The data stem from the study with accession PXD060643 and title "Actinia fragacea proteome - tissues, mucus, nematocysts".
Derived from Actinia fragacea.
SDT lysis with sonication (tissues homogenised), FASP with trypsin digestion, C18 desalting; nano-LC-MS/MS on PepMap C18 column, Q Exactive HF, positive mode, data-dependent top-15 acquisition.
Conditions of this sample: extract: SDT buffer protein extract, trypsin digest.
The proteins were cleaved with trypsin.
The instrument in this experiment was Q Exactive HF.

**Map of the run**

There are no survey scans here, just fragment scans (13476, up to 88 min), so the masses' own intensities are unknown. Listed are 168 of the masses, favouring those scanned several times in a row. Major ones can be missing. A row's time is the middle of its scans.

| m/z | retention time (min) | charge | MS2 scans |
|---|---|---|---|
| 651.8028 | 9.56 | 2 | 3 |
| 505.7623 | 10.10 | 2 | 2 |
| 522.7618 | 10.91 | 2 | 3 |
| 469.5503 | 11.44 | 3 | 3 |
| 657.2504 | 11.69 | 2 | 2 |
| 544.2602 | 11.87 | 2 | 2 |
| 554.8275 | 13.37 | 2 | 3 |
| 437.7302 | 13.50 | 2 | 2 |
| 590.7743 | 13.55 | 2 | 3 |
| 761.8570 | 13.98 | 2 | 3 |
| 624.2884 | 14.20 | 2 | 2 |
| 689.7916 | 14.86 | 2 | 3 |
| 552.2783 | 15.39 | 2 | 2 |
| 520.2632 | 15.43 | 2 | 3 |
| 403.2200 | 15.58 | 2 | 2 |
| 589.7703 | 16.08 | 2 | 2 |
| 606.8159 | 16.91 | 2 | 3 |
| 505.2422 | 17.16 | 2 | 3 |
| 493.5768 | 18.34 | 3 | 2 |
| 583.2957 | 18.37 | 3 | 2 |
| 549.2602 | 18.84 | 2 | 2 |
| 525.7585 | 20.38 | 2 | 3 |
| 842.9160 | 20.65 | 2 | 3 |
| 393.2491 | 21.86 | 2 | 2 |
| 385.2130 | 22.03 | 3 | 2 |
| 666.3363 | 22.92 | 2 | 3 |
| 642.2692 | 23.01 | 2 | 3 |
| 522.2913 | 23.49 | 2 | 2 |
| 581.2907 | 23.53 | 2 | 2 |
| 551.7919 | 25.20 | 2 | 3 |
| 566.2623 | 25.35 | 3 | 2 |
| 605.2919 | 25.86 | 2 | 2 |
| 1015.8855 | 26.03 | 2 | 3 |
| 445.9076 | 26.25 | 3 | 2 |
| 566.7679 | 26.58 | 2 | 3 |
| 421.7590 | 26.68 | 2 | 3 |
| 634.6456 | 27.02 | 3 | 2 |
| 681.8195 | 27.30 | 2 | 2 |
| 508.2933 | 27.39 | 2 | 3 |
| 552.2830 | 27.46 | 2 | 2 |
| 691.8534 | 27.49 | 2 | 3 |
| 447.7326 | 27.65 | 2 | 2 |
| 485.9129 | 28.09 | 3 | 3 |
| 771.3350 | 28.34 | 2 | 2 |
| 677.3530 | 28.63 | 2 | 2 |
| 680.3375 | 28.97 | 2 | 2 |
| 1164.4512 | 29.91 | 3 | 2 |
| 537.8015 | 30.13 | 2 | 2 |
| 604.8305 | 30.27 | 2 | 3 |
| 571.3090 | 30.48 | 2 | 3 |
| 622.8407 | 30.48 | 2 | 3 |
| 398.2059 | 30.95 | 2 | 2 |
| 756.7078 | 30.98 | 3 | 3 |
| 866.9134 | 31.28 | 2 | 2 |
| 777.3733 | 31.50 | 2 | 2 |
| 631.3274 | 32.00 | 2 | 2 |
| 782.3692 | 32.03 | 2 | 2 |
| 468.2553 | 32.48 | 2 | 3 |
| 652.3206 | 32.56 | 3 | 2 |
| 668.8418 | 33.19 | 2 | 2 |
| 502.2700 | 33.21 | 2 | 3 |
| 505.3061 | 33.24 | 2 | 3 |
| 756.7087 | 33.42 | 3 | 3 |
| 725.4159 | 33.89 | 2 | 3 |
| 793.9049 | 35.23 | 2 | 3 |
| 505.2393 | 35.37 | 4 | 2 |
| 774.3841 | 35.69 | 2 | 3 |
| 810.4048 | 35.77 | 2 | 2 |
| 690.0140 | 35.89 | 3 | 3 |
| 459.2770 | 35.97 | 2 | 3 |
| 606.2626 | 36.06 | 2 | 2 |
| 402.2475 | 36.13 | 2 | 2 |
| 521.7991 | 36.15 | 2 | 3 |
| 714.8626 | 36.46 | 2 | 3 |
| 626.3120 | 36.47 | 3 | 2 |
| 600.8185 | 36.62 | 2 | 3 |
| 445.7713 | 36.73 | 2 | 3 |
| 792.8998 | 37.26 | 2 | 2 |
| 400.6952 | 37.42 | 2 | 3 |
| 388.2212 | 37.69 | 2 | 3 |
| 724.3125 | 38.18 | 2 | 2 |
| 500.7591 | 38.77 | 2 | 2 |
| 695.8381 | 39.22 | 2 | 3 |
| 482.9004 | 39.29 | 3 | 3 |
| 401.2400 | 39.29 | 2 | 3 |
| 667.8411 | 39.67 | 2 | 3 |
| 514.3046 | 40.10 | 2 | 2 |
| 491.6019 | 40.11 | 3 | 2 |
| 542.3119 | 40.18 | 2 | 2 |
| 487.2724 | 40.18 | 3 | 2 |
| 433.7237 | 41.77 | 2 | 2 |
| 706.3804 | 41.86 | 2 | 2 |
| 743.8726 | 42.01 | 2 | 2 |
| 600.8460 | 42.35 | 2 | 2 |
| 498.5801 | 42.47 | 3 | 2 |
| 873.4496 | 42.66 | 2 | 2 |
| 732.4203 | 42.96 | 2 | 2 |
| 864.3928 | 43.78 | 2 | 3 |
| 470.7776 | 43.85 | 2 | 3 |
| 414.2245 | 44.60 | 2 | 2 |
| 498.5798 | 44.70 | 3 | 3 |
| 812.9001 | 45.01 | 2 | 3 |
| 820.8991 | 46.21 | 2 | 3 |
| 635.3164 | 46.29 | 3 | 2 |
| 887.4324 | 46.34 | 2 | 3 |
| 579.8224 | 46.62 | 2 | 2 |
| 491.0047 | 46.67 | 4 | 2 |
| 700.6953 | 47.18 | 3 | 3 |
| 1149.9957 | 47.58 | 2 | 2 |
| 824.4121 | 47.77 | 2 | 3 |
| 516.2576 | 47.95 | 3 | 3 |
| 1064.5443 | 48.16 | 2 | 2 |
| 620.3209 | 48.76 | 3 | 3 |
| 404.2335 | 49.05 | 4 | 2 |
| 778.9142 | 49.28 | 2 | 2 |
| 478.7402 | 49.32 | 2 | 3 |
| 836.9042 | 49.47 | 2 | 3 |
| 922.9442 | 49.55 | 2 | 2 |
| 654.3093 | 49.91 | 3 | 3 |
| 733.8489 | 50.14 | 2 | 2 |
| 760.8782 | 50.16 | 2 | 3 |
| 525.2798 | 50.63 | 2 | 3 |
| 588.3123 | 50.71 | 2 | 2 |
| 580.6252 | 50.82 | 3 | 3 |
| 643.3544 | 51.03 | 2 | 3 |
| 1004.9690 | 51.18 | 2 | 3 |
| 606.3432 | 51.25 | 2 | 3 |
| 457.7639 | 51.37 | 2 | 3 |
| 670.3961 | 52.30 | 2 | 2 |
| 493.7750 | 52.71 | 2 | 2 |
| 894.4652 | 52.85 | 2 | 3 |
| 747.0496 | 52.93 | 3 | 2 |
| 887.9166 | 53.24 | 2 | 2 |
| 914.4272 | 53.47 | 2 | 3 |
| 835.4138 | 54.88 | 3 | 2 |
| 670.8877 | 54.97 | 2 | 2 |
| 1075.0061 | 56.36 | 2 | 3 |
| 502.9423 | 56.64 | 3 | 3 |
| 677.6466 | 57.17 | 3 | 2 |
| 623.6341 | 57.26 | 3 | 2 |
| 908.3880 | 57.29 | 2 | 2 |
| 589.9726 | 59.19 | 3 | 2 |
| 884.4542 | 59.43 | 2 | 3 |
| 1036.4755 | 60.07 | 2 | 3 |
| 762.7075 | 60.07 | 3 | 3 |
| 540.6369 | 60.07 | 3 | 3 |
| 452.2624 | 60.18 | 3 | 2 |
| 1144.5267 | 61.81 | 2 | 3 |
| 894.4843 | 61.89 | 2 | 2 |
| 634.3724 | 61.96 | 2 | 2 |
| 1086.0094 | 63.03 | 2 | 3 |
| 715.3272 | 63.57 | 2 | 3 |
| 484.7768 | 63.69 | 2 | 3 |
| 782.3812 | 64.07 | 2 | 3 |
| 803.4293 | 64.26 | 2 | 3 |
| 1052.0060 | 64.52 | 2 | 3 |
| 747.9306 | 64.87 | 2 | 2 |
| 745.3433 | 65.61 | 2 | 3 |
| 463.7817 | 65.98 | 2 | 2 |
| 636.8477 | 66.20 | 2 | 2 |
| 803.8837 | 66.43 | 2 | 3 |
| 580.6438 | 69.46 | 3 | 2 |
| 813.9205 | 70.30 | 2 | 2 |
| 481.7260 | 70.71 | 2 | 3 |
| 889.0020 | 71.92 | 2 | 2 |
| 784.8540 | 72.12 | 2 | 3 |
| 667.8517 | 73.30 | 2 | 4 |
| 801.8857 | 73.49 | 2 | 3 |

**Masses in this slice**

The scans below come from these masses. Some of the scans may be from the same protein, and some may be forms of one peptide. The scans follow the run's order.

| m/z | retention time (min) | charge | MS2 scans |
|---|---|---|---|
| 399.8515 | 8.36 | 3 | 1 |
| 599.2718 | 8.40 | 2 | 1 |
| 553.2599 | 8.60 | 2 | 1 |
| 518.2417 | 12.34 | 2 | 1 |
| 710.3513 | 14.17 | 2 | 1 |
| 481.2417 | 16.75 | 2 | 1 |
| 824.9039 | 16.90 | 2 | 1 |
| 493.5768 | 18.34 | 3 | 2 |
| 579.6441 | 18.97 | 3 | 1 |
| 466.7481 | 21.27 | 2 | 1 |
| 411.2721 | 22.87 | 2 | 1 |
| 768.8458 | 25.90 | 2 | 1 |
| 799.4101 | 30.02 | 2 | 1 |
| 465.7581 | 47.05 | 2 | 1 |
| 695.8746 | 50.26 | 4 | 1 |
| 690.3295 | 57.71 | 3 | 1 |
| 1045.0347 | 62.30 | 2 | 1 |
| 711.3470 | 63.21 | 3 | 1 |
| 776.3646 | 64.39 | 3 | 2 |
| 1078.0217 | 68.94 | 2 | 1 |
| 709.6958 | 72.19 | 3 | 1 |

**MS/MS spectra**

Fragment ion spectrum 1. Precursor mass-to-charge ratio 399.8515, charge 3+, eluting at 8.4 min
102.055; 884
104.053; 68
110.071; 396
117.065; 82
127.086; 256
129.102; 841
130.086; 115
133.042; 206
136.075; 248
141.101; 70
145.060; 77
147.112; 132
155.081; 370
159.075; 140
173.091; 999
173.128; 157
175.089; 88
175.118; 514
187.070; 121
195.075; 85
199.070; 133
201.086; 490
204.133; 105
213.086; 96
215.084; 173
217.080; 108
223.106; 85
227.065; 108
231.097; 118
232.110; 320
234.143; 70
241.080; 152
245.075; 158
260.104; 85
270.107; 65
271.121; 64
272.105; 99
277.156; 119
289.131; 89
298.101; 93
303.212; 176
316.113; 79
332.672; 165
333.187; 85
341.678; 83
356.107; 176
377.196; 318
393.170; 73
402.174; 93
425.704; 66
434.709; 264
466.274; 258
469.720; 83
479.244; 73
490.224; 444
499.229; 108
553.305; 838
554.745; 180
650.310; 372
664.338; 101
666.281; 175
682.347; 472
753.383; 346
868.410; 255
Annotation:
m/z 173.091: a2
m/z 102.055: imm(E)
m/z 553.305: y4
m/z 175.118: y1
m/z 201.086: b2
m/z 682.347: y5
m/z 490.224: y8-H2O(2+)
m/z 753.383: y6
m/z 377.196: y6(2+)
m/z 434.709: y7(2+)
m/z 466.274: y3
m/z 868.410: y7
m/z 136.075: imm(Y)
m/z 554.745: y9-H2O(2+)
m/z 303.212: y2
m/z 332.672: y5-H2O(2+)
m/z 245.075: int(ED)
m/z 159.075: int(DA-CO)
m/z 199.070: int(ES-H2O)
m/z 187.070: int(DA)
m/z 277.156: y4(2+)
m/z 217.080: int(ES)
m/z 227.065: int(ED-H2O)
m/z 499.229: y8(2+)
m/z 664.338: y5-H2O
m/z 298.101: int(EDA-H2O)
m/z 341.678: y5(2+)
m/z 316.113: int(EDA)
m/z 425.704: y7-H2O(2+)
Peptide: AEEDAESYKR - 0.99
Protein: Tropomyosin-2-like (LOC116287308, A0A6P8H2K8, Actinia tenebrosa)

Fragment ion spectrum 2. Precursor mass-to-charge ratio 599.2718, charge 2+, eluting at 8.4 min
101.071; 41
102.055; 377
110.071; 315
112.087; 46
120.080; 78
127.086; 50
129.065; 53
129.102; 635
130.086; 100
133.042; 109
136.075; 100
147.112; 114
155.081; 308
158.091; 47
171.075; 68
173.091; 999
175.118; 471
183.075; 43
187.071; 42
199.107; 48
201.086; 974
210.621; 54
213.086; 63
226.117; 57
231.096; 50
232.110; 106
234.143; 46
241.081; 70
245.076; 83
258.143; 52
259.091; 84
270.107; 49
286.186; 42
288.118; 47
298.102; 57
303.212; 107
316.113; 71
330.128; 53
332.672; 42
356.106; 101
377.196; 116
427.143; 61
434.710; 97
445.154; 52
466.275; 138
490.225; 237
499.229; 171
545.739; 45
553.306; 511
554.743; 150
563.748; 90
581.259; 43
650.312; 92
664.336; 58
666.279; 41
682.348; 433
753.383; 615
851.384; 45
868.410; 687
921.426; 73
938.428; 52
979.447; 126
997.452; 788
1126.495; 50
The same neutral mass as scan 1, in a different charge state and at about the same time. Shared peaks include scan 1's y3, y4, y5, y6, y6(2+), y7, y7(2+) and y8(2+).
Annotation:
m/z 173.091: a2
m/z 201.086: b2
m/z 997.452: y8
m/z 868.410: y7
m/z 753.383: y6
m/z 553.306: y4
m/z 175.118: y1
m/z 682.348: y5
m/z 102.055: imm(E)
m/z 490.225: y8-H2O(2+)
m/z 499.229: y8(2+)
m/z 554.743: y9-H2O(2+)
m/z 466.275: y3
m/z 979.447: y8-H2O
m/z 377.196: y6(2+)
m/z 303.212: y2
m/z 136.075: imm(Y)
m/z 434.710: y7(2+)
m/z 563.748: y9(2+)
m/z 259.091: int(EE)
m/z 245.076: int(ED)
m/z 316.113: int(EDA)
m/z 241.081: int(EE-H2O)
m/z 427.143: b4-H2O
m/z 664.336: y5-H2O
m/z 298.102: int(EDA-H2O)
m/z 330.128: b3
m/z 445.154: b4
m/z 231.096: int(EE-CO)
m/z 1126.495: y9
m/z 270.107: int(AES-H2O)
m/z 288.118: int(AES)
m/z 158.091: y1-NH3
m/z 112.087: imm(R-NH3)
m/z 851.384: y7-NH3
m/z 183.075: b2-H2O
m/z 187.071: int(DA)
m/z 286.186: y2-NH3
m/z 332.672: y5-H2O(2+)
Peptide: AEEDAESYKR - 0.99
Protein: Tropomyosin-2-like (LOC116287308, A0A6P8H2K8, Actinia tenebrosa)

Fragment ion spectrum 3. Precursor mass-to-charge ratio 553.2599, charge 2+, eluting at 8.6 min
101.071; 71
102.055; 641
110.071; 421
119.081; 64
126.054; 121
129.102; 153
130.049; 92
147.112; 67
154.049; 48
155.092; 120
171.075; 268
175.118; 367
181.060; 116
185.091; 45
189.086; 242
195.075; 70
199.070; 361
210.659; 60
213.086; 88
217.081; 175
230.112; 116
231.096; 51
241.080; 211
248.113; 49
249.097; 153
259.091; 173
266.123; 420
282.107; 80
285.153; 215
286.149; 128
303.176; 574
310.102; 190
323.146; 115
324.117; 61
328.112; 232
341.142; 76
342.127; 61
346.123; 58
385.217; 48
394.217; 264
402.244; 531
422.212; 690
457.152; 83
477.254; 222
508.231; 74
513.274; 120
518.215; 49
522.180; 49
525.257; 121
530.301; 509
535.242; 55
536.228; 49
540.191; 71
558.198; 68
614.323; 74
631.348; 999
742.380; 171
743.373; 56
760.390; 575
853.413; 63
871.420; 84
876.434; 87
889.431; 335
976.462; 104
Annotation:
m/z 631.348: y5
m/z 102.055: a1
m/z 760.390: y6
m/z 303.176: y2
m/z 402.244: y3
m/z 530.301: y4
m/z 175.118: y1
m/z 199.070: b2-H2O
m/z 889.431: y7
m/z 189.086: a2
m/z 328.112: b3-H2O
m/z 241.080: int(EE-H2O)
m/z 217.081: b2
m/z 259.091: int(EE)
m/z 742.380: y6-H2O
m/z 286.149: y2-NH3
m/z 513.274: y4-NH3
m/z 230.112: int(TQ)
m/z 976.462: y8
m/z 213.086: int(ET-H2O)
m/z 871.420: y7-H2O
m/z 457.152: b4-H2O
m/z 614.323: y5-NH3
m/z 101.071: imm(Q)
m/z 558.198: b5-H2O
m/z 346.123: b3
m/z 231.096: int(ET)
m/z 385.217: y3-NH3
Peptide: ESEETQVQR - 0.99
Protein: Uncharacterized protein LOC116305141 (LOC116305141, A0A1D8RAC7, Actinia tenebrosa)

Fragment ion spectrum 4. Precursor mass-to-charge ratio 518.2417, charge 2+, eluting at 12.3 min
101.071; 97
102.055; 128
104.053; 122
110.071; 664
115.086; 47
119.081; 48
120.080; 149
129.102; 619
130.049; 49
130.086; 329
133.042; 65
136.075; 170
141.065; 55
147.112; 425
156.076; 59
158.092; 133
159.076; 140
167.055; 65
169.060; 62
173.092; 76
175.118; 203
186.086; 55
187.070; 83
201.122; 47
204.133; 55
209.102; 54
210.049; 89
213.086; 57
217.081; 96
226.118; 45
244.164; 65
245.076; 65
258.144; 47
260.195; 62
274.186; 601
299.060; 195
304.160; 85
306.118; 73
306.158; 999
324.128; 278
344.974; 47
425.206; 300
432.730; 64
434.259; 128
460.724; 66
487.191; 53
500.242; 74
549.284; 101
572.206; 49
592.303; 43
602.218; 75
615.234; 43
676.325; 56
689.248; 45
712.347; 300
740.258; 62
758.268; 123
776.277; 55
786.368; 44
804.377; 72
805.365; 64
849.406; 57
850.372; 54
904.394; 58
Annotation:
m/z 110.071: imm(H)
m/z 129.102: y1-H2O
m/z 147.112: y1
m/z 130.086: y1-NH3
m/z 712.347: y6
m/z 425.206: y7(2+)
m/z 324.128: b3
m/z 136.075: imm(Y)
m/z 159.076: a2
m/z 434.259: y4
m/z 758.268: b7-H2O
m/z 549.284: y5
m/z 187.070: b2
m/z 602.218: b5
m/z 306.118: b3-H2O
m/z 460.724: y8(2+)
m/z 260.195: y2
m/z 169.060: b2-H2O
m/z 849.406: y7
m/z 776.277: b7
m/z 209.102: int(AH)
m/z 487.191: b4
m/z 201.122: int(SL)
m/z 689.248: b6
Peptide: DAHYDSSLK - 0.99
Protein: Carbonic anhydrase (LOC116299355, A0A6P8I9F7, Actinia tenebrosa)

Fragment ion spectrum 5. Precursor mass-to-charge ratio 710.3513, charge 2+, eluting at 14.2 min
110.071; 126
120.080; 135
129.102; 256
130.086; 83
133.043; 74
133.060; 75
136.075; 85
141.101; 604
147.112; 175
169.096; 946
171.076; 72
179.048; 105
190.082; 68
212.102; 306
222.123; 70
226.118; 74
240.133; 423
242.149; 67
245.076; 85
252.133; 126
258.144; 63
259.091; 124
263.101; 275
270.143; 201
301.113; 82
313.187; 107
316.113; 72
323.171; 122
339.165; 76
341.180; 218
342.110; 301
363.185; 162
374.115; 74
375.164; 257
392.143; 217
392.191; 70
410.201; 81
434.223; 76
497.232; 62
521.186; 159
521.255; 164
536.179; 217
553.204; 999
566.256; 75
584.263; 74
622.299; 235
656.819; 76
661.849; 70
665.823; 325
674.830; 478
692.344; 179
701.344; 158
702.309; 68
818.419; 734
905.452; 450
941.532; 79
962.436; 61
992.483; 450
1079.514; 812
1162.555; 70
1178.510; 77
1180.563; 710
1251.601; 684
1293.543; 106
Annotation:
m/z 169.096: b2
m/z 1079.514: y11
m/z 818.419: y8
m/z 1180.563: y12
m/z 1251.601: y13
m/z 141.101: a2
m/z 674.830: y14(2+)
m/z 992.483: y10
m/z 905.452: y9
m/z 240.133: b3
m/z 665.823: y14-H2O(2+)
m/z 129.102: y1-H2O
m/z 622.299: y6
m/z 341.180: b4
m/z 270.143: int(PAT)
m/z 147.112: y1
m/z 521.255: y5
m/z 363.185: y3
m/z 701.344: precursor-H2O(2+)
m/z 252.133: int(PAT-H2O)
m/z 323.171: b4-H2O
m/z 313.187: a4
m/z 130.086: y1-NH3
m/z 410.201: b5-H2O
m/z 434.223: y4
m/z 584.263: b7-H2O
m/z 222.123: b3-H2O
m/z 1162.555: y12-H2O
m/z 258.144: y2-H2O
m/z 497.232: b6-H2O
Peptide: APATSSSPVTSASEK - 0.99
Protein: Elongation factor 1-delta-like isoform X1 (LOC116290423, A0A6P8HL25, Actinia tenebrosa)

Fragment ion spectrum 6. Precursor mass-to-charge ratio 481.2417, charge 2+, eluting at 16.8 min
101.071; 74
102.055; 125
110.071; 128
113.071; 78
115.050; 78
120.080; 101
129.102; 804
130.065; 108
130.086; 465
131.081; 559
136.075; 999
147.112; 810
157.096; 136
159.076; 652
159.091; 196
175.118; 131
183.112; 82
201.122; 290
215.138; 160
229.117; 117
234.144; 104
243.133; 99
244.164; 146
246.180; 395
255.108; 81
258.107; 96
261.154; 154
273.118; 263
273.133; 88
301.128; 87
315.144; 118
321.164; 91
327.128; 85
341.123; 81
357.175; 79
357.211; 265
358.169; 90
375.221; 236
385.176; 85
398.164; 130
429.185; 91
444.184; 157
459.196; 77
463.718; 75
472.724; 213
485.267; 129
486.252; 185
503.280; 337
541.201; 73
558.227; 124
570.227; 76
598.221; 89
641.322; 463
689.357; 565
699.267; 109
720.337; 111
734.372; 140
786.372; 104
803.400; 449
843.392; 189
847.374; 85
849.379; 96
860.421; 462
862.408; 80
Annotation:
m/z 147.112: y1
m/z 129.102: y1-H2O
m/z 159.076: b2
m/z 689.357: y5
m/z 131.081: a2
m/z 130.086: y1-NH3
m/z 860.421: y7
m/z 803.400: y6
m/z 246.180: y2
m/z 503.280: y4
m/z 201.122: int(EV-CO)
m/z 357.211: y3-H2O
m/z 273.118: b3
m/z 375.221: y3
m/z 472.724: precursor-NH3(2+)
m/z 159.091: imm(W)
m/z 843.392: y7-NH3
m/z 486.252: y4-NH3
m/z 444.184: int(WQE)
m/z 485.267: y4-H2O
m/z 102.055: imm(E)
m/z 558.227: int(NWQE)
m/z 315.144: int(WQ)
m/z 229.117: int(EV)
m/z 699.267: b6-NH3
m/z 786.372: y6-NH3
m/z 258.107: int(QE)
m/z 429.185: int(NWQ)
m/z 273.133: int(NW-CO)
m/z 301.128: int(NW)
m/z 255.108: b3-H2O
m/z 357.175: int(QEV)
m/z 459.196: b4
m/z 570.227: b5-NH3
m/z 101.071: imm(Q)
Peptide: TGNWQEVK - 0.99
Protein: glutamate carboxypeptidase II (LOC116305801, A0A6P8IWW8, Actinia tenebrosa)

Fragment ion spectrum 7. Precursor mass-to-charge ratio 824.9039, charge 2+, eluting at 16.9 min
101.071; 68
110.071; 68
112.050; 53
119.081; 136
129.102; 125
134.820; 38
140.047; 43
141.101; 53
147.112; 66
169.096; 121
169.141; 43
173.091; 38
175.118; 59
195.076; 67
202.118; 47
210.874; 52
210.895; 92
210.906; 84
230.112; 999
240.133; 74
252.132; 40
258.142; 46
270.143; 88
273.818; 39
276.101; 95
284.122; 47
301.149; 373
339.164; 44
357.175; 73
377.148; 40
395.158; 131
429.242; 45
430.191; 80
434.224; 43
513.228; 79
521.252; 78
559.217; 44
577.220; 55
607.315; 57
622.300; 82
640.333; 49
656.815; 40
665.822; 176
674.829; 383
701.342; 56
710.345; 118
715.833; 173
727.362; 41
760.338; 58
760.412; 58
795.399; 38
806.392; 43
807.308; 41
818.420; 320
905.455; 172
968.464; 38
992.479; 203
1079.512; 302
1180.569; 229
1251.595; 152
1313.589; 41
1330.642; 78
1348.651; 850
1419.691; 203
Relative to scan 5, the neutral mass is about 229.11 Da heavier. Shared peaks include that scan's y6, y8, y9, y10, y11, y12, y13 and y14(2+).
Annotation:
m/z 230.112: b2
m/z 1348.651: y14
m/z 674.829: y14(2+)
m/z 301.149: b3
m/z 818.420: y8
m/z 1079.512: y11
m/z 1180.569: y12
m/z 1419.691: y15
m/z 992.479: y10
m/z 665.822: y14-H2O(2+)
m/z 905.455: y9
m/z 1251.595: y13
m/z 129.102: y1-H2O
m/z 169.096: int(AP)
m/z 710.345: y15(2+)
m/z 270.143: int(PAT)
m/z 622.300: y6
m/z 1330.642: y14-H2O
m/z 521.252: y5
m/z 240.133: int(APA)
m/z 357.175: int(PATS)
m/z 101.071: imm(Q)
m/z 147.112: y1
m/z 701.342: y15-H2O(2+)
m/z 141.101: int(AP-CO)
m/z 284.122: b3-NH3
m/z 202.118: a2
m/z 258.142: y2-H2O
m/z 434.224: y4
m/z 252.132: int(PAT-H2O)
m/z 173.091: int(AT)
Peptide: TQAPATSSSPVTSASEK - 0.99
Protein: a variant or close relative of Elongation factor 1-delta-like isoform X1 (LOC116290423, A0A6P8HL25, Actinia tenebrosa)

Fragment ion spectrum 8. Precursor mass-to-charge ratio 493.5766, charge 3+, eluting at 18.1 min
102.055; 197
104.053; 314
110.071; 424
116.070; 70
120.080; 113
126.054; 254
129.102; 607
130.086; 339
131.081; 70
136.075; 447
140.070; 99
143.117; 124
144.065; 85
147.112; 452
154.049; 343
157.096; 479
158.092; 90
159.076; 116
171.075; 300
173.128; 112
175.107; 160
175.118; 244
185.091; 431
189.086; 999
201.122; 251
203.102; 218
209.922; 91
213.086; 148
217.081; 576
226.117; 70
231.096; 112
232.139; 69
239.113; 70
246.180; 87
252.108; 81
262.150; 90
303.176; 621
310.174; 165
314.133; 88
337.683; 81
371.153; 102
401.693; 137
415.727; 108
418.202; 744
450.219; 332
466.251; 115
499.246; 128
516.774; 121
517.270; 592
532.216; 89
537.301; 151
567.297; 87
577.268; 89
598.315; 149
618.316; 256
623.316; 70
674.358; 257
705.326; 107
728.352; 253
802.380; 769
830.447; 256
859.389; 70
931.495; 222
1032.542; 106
Annotation: none
Peptide: unassigned

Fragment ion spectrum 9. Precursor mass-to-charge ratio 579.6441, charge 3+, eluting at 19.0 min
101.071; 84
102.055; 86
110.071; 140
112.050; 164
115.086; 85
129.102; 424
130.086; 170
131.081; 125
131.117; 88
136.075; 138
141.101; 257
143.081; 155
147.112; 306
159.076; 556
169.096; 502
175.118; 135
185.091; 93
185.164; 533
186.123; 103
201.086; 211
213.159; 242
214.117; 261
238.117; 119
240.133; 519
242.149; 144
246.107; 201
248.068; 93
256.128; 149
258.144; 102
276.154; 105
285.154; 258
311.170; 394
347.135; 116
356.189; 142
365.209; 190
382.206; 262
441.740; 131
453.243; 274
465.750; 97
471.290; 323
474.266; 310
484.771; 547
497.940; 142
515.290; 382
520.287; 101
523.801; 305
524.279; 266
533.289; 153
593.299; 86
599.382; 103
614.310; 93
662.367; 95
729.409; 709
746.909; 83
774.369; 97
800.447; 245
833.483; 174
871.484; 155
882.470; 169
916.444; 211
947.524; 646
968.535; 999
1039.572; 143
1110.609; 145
Annotation:
m/z 968.535: y9
m/z 729.409: y6
m/z 484.771: y9(2+)
m/z 240.133: int(APA)
m/z 129.102: y1-H2O
m/z 311.170: int(APAA)
m/z 147.112: y1
m/z 214.117: int(AAA)
m/z 800.447: y7
m/z 916.444: b11-H2O
m/z 365.209: y6(2+)
m/z 130.086: y1-NH3
m/z 871.484: y8
m/z 533.289: y4
m/z 1039.572: y10
m/z 276.154: y2
m/z 258.144: y2-H2O
m/z 520.287: y10(2+)
m/z 102.055: imm(E)
Peptide: TDAPAAAPAPAAPVKEEK at M+3 - 0.90
Protein: Elongation factor 1-delta-like isoform X1 (LOC116290423, A0A6P8HL25, Actinia tenebrosa)

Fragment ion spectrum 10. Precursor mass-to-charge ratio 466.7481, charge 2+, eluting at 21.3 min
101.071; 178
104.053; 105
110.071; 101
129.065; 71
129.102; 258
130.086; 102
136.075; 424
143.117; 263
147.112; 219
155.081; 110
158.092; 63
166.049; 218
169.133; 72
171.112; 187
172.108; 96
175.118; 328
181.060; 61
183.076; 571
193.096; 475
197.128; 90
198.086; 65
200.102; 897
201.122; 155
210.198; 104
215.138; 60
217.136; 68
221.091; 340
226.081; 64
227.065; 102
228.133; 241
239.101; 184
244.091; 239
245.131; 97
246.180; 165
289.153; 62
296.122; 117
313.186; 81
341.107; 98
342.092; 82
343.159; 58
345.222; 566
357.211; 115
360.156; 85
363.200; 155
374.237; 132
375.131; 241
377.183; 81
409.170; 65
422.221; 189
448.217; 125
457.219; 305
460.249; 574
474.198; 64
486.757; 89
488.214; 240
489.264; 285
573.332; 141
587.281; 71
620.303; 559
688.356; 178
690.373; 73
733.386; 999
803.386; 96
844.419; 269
Annotation:
m/z 733.386: y6
m/z 200.102: b2
m/z 183.076: b2-NH3
m/z 620.303: y5
m/z 489.264: y4
m/z 844.419: y7-NH3
m/z 129.102: y1-H2O
m/z 375.131: int(MDQ)
m/z 488.214: int(QLMD)
m/z 147.112: y1
m/z 422.221: y7-H2O(2+)
m/z 101.071: imm(Q)
m/z 246.180: y2
m/z 374.237: y3
m/z 357.211: y3-NH3
m/z 104.053: imm(M)
m/z 130.086: y1-NH3
m/z 172.108: a2
m/z 360.156: int(LMD)
m/z 313.186: b3
m/z 474.198: int(MDQV)
m/z 343.159: int(DQV)
Peptide: AQLMDQVK - 0.95
Protein: Mitochondrial import inner membrane translocase subunit (LOC116303944, A0A6P8IT84, Actinia tenebrosa)

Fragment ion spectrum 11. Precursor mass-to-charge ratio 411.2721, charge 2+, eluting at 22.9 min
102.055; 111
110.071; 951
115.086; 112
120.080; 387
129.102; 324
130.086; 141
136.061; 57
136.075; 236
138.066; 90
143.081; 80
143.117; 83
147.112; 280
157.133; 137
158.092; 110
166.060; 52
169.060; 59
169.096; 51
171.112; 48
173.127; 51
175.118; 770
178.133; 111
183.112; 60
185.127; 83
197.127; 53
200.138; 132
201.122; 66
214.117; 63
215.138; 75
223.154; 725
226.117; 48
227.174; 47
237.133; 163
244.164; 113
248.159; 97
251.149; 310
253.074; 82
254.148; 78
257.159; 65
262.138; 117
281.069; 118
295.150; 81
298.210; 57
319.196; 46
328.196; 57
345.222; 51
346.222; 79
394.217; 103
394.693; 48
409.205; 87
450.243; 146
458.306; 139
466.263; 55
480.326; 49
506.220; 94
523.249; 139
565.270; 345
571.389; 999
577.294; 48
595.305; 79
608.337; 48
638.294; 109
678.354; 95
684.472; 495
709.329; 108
Annotation:
m/z 571.389: y5
m/z 110.071: imm(H)
m/z 175.118: y1
m/z 223.154: a2
m/z 684.472: y6
m/z 251.149: b2
m/z 458.306: y4
m/z 157.133: int(LA-CO)
m/z 158.092: y1-NH3
m/z 185.127: int(LA)
m/z 143.117: int(AV-CO)
m/z 346.222: b3-H2O
m/z 257.159: y2-NH3
m/z 298.210: int(LLA)
m/z 328.196: y3-NH3
m/z 345.222: y3
m/z 171.112: int(AV)
m/z 227.174: int(IL)
Peptide: HILLAVR - 0.99
Protein: a variant or close relative of Histone H2A (LOC116292558, A0A6P8HLE3, Actinia tenebrosa)

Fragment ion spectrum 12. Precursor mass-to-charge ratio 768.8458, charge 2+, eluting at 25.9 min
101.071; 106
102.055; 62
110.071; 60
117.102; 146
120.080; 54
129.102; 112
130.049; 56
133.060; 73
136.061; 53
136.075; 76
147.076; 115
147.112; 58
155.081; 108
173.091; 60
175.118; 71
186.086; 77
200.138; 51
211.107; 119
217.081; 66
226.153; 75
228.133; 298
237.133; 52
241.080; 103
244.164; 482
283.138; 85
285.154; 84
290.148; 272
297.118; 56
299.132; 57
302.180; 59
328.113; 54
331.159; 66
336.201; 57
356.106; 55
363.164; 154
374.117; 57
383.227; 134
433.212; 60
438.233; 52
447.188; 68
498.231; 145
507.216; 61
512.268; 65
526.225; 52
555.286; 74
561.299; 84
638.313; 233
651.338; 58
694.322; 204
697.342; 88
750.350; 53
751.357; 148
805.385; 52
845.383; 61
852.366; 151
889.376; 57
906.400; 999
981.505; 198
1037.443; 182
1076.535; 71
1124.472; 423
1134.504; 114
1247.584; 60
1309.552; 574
Annotation:
m/z 906.400: y8
m/z 1309.552: y12
m/z 1124.472: y10
m/z 228.133: b2
m/z 694.322: y6
m/z 1037.443: y9
m/z 211.107: b2-NH3
m/z 101.071: imm(Q)
m/z 285.154: b3
m/z 175.118: y1
m/z 433.212: y4
m/z 889.376: y8-NH3
m/z 120.080: imm(F)
m/z 200.138: a2
Peptide: VQGQSMPDNFSGNR - 0.99
Protein: Apoptosis inhibitor 5-like (LOC116306819, A0A6P8J5X7, Actinia tenebrosa)

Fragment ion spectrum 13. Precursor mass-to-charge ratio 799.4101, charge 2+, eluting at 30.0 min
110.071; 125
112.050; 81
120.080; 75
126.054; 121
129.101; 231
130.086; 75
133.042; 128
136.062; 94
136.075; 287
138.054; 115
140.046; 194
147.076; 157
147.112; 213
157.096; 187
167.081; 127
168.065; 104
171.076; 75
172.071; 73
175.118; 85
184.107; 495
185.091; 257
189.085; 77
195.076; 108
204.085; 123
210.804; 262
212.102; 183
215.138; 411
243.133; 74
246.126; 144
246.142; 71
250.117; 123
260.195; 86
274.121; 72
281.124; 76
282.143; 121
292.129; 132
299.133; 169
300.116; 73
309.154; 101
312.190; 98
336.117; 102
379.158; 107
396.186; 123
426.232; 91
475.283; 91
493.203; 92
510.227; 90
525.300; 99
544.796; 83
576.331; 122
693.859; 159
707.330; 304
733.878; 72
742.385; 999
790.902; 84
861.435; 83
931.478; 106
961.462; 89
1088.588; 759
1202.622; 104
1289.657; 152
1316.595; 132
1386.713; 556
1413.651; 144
Annotation:
m/z 742.385: y14(2+)
m/z 1088.588: y10
m/z 1386.713: y13
m/z 184.107: a2
m/z 215.138: int(TL)
m/z 185.091: int(PS)
m/z 129.101: y1-H2O
m/z 147.112: y1
m/z 157.096: int(PS-CO)
m/z 212.102: b2
m/z 299.133: int(PSN)
m/z 693.859: y13(2+)
m/z 1289.657: y12
m/z 292.129: b3-NH3
m/z 167.081: int(PS-H2O)
m/z 396.186: b4
m/z 576.331: y5
m/z 282.143: int(PPS)
m/z 195.076: b2-NH3
m/z 379.158: b4-NH3
m/z 1202.622: y11
m/z 309.154: b3
m/z 493.203: b5-NH3
m/z 475.283: y4
m/z 510.227: b5
m/z 260.195: y2
m/z 544.796: y10(2+)
m/z 281.124: int(PSN-H2O)
m/z 130.086: y1-NH3
m/z 733.878: y14-NH3(2+)
Peptide: NPPSNPTNTVTNTLK - 0.99
Protein: Uncharacterized protein LOC116292841 (LOC116292841, A0A6P8HM35, Actinia tenebrosa)

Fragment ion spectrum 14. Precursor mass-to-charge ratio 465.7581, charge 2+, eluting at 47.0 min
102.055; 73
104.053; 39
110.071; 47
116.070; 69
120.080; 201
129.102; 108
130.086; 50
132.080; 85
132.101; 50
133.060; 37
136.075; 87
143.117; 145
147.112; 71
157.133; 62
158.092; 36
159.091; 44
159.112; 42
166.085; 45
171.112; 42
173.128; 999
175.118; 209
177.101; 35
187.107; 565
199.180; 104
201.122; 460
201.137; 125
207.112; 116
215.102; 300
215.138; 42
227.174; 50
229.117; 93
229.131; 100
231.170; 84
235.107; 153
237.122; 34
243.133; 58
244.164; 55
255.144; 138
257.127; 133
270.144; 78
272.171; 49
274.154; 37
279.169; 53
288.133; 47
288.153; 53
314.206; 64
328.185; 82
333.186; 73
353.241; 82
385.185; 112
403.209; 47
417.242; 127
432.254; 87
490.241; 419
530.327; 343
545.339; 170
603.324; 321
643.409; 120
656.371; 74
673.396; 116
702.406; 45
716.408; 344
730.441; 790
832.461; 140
Annotation:
m/z 187.107: a2
m/z 490.241: y4
m/z 716.408: y6
m/z 603.324: y5
m/z 215.102: b2
m/z 175.118: y1
m/z 255.144: y2-NH3
m/z 328.185: b3
m/z 314.206: int(LLS)
m/z 272.171: y2
m/z 403.209: y3
m/z 104.053: imm(M)
m/z 158.092: y1-NH3
Peptide: DVLLSMPR - 0.99
Protein: glutamate carboxypeptidase II (LOC116305801, A0A6P8IWW8, Actinia tenebrosa)

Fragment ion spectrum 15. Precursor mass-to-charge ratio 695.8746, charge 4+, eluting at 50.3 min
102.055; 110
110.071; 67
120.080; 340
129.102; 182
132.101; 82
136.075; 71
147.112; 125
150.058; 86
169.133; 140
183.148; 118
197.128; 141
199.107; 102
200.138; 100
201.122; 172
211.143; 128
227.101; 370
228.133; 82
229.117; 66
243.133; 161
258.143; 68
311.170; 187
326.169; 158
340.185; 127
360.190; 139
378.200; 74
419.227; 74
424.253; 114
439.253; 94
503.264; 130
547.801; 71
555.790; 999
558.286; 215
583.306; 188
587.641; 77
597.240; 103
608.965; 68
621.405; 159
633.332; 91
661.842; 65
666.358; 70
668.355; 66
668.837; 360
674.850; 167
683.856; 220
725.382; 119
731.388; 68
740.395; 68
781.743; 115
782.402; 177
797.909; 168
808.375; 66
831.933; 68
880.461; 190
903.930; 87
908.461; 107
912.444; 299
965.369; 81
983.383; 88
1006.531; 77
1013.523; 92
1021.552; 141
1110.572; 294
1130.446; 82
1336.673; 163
Annotation:
m/z 555.790: y10(2+)
m/z 668.837: y12(2+)
m/z 1110.572: y10
m/z 558.286: y5
m/z 880.461: y16(2+)
m/z 583.306: int(PKEDL)
m/z 311.170: int(PVN)
m/z 129.102: y1-H2O
m/z 782.402: y14(2+)
m/z 1336.673: y12
m/z 326.169: int(PEV)
m/z 1021.552: b9
m/z 211.143: b2
m/z 340.185: b3
m/z 147.112: y1
m/z 725.382: y13(2+)
m/z 183.148: a2
m/z 424.253: int(LPVN)
m/z 102.055: imm(E)
m/z 908.461: b8
m/z 439.253: b4
m/z 1013.523: y9
m/z 666.358: b12(2+)
m/z 831.933: y15(2+)
m/z 258.143: y2-H2O
Peptide: LPEVPKEDLPVNLPEPPTKEPGQEK - 0.99
Protein: Charged multivesicular body protein 6-A-like (LOC116296289, A0A6P8HXS1, Actinia tenebrosa)

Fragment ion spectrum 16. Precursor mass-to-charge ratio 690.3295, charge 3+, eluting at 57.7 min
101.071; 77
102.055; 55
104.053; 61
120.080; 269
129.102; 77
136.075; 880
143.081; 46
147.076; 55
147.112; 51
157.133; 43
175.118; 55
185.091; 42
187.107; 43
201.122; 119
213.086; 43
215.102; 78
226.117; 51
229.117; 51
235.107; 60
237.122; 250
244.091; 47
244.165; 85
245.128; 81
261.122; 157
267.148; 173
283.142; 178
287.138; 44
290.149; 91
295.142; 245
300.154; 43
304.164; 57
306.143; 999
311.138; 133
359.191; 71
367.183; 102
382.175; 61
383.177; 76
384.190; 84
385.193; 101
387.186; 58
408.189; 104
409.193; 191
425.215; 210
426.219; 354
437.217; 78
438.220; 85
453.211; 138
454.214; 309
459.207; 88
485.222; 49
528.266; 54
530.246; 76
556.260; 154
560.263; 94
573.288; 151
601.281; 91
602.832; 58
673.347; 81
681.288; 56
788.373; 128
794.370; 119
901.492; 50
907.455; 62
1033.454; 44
Annotation:
m/z 136.075: imm(Y)
m/z 237.122: y4(2+)
m/z 788.373: y7
m/z 794.370: b6
m/z 560.263: y5
m/z 244.165: y2
m/z 673.347: y6
m/z 129.102: y1-H2O
m/z 907.455: b7
m/z 104.053: imm(M)
m/z 681.288: b5
m/z 102.055: imm(E)
m/z 147.112: y1
m/z 1033.454: y9
Peptide: KEMYEILENMDLSDNPK - 0.90
Protein: Phytanoyl-CoA dioxygenase domain-containing protein 1-like (LOC116292520, A0A6P8HSR2, Actinia tenebrosa)

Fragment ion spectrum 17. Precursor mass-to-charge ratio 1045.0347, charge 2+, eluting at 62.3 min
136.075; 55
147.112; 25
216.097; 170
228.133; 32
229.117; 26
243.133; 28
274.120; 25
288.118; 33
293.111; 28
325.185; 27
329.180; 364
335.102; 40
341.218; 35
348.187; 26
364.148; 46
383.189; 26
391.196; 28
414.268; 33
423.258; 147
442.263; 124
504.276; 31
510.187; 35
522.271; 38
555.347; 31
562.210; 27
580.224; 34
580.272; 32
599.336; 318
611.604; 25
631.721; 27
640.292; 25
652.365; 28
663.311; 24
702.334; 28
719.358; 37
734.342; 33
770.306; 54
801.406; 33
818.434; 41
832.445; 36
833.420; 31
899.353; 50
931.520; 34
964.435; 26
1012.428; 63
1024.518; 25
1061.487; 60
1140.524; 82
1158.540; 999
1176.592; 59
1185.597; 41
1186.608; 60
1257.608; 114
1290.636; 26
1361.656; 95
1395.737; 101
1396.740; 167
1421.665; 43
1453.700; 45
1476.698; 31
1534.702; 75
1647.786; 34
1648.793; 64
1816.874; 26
Annotation:
m/z 1158.540: y10
m/z 329.180: b3
m/z 216.097: b2
m/z 442.263: b4
m/z 1257.608: y11
m/z 1140.524: y10-H2O
m/z 1534.702: y13
m/z 1648.793: y14 isotope
m/z 1061.487: y9
m/z 136.075: imm(Y)
m/z 719.358: y6
m/z 832.445: b7
m/z 341.218: int(NLI)
m/z 1647.786: y14
m/z 931.520: b8
m/z 414.268: a4
m/z 228.133: int(NL)
m/z 504.276: int(IINY)
m/z 555.347: b5
m/z 652.365: b6-NH3
m/z 243.133: int(EI)
m/z 391.196: int(INY)
m/z 964.435: y8
m/z 147.112: y1
Peptide: TNLIINYVPPNMSQDEIK - 0.99
Protein: ELAV-like protein 1-B (LOC116299148, A0A6P8IDN6, Actinia tenebrosa)

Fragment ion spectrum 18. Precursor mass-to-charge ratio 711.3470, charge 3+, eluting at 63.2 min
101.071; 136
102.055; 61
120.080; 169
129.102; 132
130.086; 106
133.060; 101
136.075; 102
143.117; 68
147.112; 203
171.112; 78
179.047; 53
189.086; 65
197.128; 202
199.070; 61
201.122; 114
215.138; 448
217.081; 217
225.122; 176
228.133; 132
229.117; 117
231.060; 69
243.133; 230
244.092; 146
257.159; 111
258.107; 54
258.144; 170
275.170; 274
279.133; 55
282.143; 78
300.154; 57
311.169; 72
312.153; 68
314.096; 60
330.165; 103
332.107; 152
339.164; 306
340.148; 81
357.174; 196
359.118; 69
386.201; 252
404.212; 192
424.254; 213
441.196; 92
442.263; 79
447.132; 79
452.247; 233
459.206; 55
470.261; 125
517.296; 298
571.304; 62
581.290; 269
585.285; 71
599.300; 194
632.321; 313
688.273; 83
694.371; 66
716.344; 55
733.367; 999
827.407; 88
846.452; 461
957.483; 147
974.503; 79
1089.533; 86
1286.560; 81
Annotation:
m/z 733.367: y6
m/z 846.452: y7
m/z 215.138: a2
m/z 632.321: y5
m/z 339.164: b4-H2O
m/z 517.296: y4
m/z 275.170: y2
m/z 581.290: b6-H2O
m/z 386.201: y3-H2O
m/z 452.247: b5-H2O
m/z 243.133: b2
m/z 217.081: int(DT)
m/z 147.112: y1
m/z 357.174: b4
m/z 599.300: b6
m/z 404.212: y3
m/z 225.122: b2-H2O
m/z 258.144: y2-NH3
m/z 332.107: int(DTD)
m/z 957.483: y8-NH3
m/z 244.092: int(DQ)
m/z 101.071: imm(Q)
m/z 228.133: int(LGG)
m/z 129.102: y1-H2O
m/z 470.261: b5
m/z 229.117: int(LD)
m/z 201.122: int(LD-CO)
m/z 257.159: y2-H2O
m/z 130.086: y1-NH3
m/z 330.165: int(LDT)
m/z 827.407: b8
m/z 1089.533: y9
m/z 1286.560: b12
m/z 442.263: a5
m/z 974.503: y8
m/z 447.132: int(DTDD)
m/z 171.112: int(LG)
m/z 282.143: b3-H2O
m/z 359.118: int(DDQ)
m/z 231.060: int(DD)
m/z 143.117: int(LG-CO)
m/z 312.153: int(LDT-H2O)
m/z 694.371: b7-H2O
m/z 189.086: int(DT-CO)
m/z 571.304: a6
m/z 102.055: a1
m/z 199.070: int(DT-H2O)
m/z 314.096: int(DTD-H2O)
m/z 300.154: b3
m/z 716.344: y6-NH3
m/z 459.206: int(ELDT)
m/z 258.107: int(EQ)
Peptide: ELGGLELDTDDQLTN[Deamidated]IEQK - 0.99
Protein: Tropomyosin-2-like (LOC116287308, A0A6P8H2K8, Actinia tenebrosa)

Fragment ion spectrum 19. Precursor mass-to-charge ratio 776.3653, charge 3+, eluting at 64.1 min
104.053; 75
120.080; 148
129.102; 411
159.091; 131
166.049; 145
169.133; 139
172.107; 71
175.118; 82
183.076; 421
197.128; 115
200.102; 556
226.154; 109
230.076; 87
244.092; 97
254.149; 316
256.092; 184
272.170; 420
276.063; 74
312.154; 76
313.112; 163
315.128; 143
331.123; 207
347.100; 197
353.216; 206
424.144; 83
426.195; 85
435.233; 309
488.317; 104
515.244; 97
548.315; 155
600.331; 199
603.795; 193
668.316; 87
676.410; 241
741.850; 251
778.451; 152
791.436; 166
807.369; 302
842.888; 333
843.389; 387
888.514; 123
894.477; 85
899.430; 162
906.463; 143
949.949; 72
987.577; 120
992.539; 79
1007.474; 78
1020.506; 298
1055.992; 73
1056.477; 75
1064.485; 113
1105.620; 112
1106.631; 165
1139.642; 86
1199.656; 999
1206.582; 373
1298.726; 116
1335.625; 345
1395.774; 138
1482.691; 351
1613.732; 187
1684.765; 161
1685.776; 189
Annotation: none
Peptide: unknown

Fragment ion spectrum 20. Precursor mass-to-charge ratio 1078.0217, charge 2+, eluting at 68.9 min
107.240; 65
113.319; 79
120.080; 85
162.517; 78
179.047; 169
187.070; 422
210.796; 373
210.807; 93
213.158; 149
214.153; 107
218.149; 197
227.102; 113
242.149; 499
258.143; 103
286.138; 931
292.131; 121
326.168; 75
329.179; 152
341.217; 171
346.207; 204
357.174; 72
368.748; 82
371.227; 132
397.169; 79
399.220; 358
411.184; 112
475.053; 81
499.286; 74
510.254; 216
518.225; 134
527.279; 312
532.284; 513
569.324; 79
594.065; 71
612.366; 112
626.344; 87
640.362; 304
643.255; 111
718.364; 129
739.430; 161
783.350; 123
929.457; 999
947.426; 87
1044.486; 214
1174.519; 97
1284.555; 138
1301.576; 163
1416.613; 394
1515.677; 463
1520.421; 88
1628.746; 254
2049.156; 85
Annotation:
m/z 929.457: y7
m/z 286.138: b3
m/z 532.284: y4
m/z 242.149: int(LQ)
m/z 1515.677: y12
m/z 187.070: b2
m/z 1416.613: y11
m/z 399.220: b4
m/z 527.279: b5
m/z 640.362: b6
m/z 1628.746: y13
m/z 510.254: b5-NH3
m/z 1044.486: y8
m/z 346.207: y3
m/z 218.149: y2
m/z 341.217: int(VLQ)
m/z 1301.576: y10
m/z 739.430: b7
m/z 329.179: y3-NH3
m/z 213.158: int(VL)
m/z 1284.555: y10-NH3
m/z 371.227: a4
m/z 718.364: y5
m/z 783.350: int(PNWWQA)
m/z 612.366: a6
m/z 214.153: int(LQ-CO)
m/z 258.143: a3
m/z 499.286: a5
Peptide: GEVLQIVDQEDPNWWQAK - 0.99
Protein: MAGUK p55 subfamily member 6-like isoform X1 (LOC116295784, A0A6P8HW41, Actinia tenebrosa)

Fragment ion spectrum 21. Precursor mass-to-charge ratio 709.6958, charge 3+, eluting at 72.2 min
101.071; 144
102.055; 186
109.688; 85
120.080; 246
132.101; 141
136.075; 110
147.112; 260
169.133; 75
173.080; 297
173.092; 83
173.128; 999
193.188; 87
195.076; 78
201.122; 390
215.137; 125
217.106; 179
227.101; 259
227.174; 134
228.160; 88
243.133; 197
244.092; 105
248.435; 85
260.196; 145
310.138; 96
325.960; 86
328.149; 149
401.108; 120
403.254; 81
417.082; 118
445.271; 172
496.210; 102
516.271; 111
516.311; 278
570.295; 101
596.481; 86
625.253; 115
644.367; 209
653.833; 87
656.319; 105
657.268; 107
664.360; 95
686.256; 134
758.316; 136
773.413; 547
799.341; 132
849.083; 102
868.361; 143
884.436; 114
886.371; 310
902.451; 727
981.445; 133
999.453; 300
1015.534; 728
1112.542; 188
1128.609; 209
Annotation:
m/z 173.128: a2
m/z 1015.534: y9
m/z 902.451: y8
m/z 773.413: y7
m/z 201.122: b2
m/z 886.371: b9
m/z 999.453: b10
m/z 516.311: y5
m/z 147.112: y1
m/z 227.101: int(PE)
m/z 1128.609: y10
m/z 644.367: y6
m/z 243.133: int(LE)
m/z 1112.542: b11
m/z 102.055: imm(E)
m/z 445.271: y4
m/z 328.149: int(PET)
m/z 260.196: y2
m/z 101.071: imm(Q)
m/z 868.361: b9-H2O
m/z 758.316: b7
m/z 227.174: int(LI)
m/z 981.445: b10-H2O
m/z 215.137: int(LE-CO)
m/z 884.436: y8-H2O
m/z 657.268: b6
m/z 310.138: int(PET-H2O)
m/z 173.092: int(TA)
Peptide: SLDDPETAGLILEEQANALK - 0.99
Protein: MAGUK p55 subfamily member 6-like isoform X1 (LOC116295784, A0A6P8HW41, Actinia tenebrosa)

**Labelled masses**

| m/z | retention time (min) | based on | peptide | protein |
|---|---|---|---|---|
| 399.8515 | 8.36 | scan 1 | AEEDAESYKR | Tropomyosin-2-like (A0A6P8H2K8) |
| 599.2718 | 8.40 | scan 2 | AEEDAESYKR | Tropomyosin-2-like (A0A6P8H2K8) |
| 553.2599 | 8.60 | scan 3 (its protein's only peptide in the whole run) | ESEETQVQR | Uncharacterized protein LOC116305141 (A0A1D8RAC7) (rests on one peptide) |
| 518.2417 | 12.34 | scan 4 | DAHYDSSLK | Carbonic anhydrase (A0A6P8I9F7) |
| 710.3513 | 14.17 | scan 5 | APATSSSPVTSASEK | Elongation factor 1-delta-like isoform X1 (A0A6P8HL25) |
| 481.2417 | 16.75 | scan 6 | TGNWQEVK | glutamate carboxypeptidase II (A0A6P8IWW8) |
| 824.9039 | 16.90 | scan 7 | TQAPATSSSPVTSASEK | a variant or close relative of Elongation factor 1-delta-like isoform X1 (A0A6P8HL25) |
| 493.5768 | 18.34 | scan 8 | no label | - |
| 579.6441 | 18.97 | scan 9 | TDAPAAAPAPAAPVKEEK at M+3 | Elongation factor 1-delta-like isoform X1 (A0A6P8HL25) |
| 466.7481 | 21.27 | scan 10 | AQLMDQVK | Mitochondrial import inner membrane translocase subunit (A0A6P8IT84) |
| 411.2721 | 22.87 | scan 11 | HILLAVR | a variant or close relative of Histone H2A (A0A6P8HLE3) |
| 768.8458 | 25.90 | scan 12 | VQGQSMPDNFSGNR | Apoptosis inhibitor 5-like (A0A6P8J5X7) |
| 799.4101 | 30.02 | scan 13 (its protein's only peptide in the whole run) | NPPSNPTNTVTNTLK | Uncharacterized protein LOC116292841 (A0A6P8HM35) (rests on one peptide) |
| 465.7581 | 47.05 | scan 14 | DVLLSMPR | glutamate carboxypeptidase II (A0A6P8IWW8) |
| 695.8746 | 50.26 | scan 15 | LPEVPKEDLPVNLPEPPTKEPGQEK | Charged multivesicular body protein 6-A-like (A0A6P8HXS1) |
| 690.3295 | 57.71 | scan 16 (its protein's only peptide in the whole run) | KEMYEILENMDLSDNPK | Phytanoyl-CoA dioxygenase domain-containing protein 1-like (A0A6P8HSR2) (rests on one peptide) |
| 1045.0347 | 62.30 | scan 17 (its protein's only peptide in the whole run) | TNLIINYVPPNMSQDEIK | ELAV-like protein 1-B (A0A6P8IDN6) (rests on one peptide) |
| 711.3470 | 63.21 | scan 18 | ELGGLELDTDDQLTN[Deamidated]IEQK | Tropomyosin-2-like (A0A6P8H2K8) |
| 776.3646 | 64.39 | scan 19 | no label | - |
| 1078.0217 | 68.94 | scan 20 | GEVLQIVDQEDPNWWQAK | MAGUK p55 subfamily member 6-like isoform X1 (A0A6P8HW41) |
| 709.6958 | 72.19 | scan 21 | SLDDPETAGLILEEQANALK | MAGUK p55 subfamily member 6-like isoform X1 (A0A6P8HW41) |

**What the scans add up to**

- Scans 1, 2 and 18: 2 peptides of Tropomyosin-2-like (LOC116287308, A0A6P8H2K8, Actinia tenebrosa). These scans cover residues 44-53 and 92-110 of its 248 residues.
- Scans 5, 7 and 9: 3 peptides of Elongation factor 1-delta-like isoform X1 (LOC116290423, A0A6P8HL25, Actinia tenebrosa) or of its close relatives.
- Scans 6 and 14: 2 peptides of glutamate carboxypeptidase II (LOC116305801, A0A6P8IWW8, Actinia tenebrosa). These scans cover residues 128-135 and 719-726 of its 747 residues.
- Scans 20 and 21: 2 peptides of MAGUK p55 subfamily member 6-like isoform X1 (LOC116295784, A0A6P8HW41, Actinia tenebrosa). These scans cover residues 22-41 and 258-275 of its 549 residues.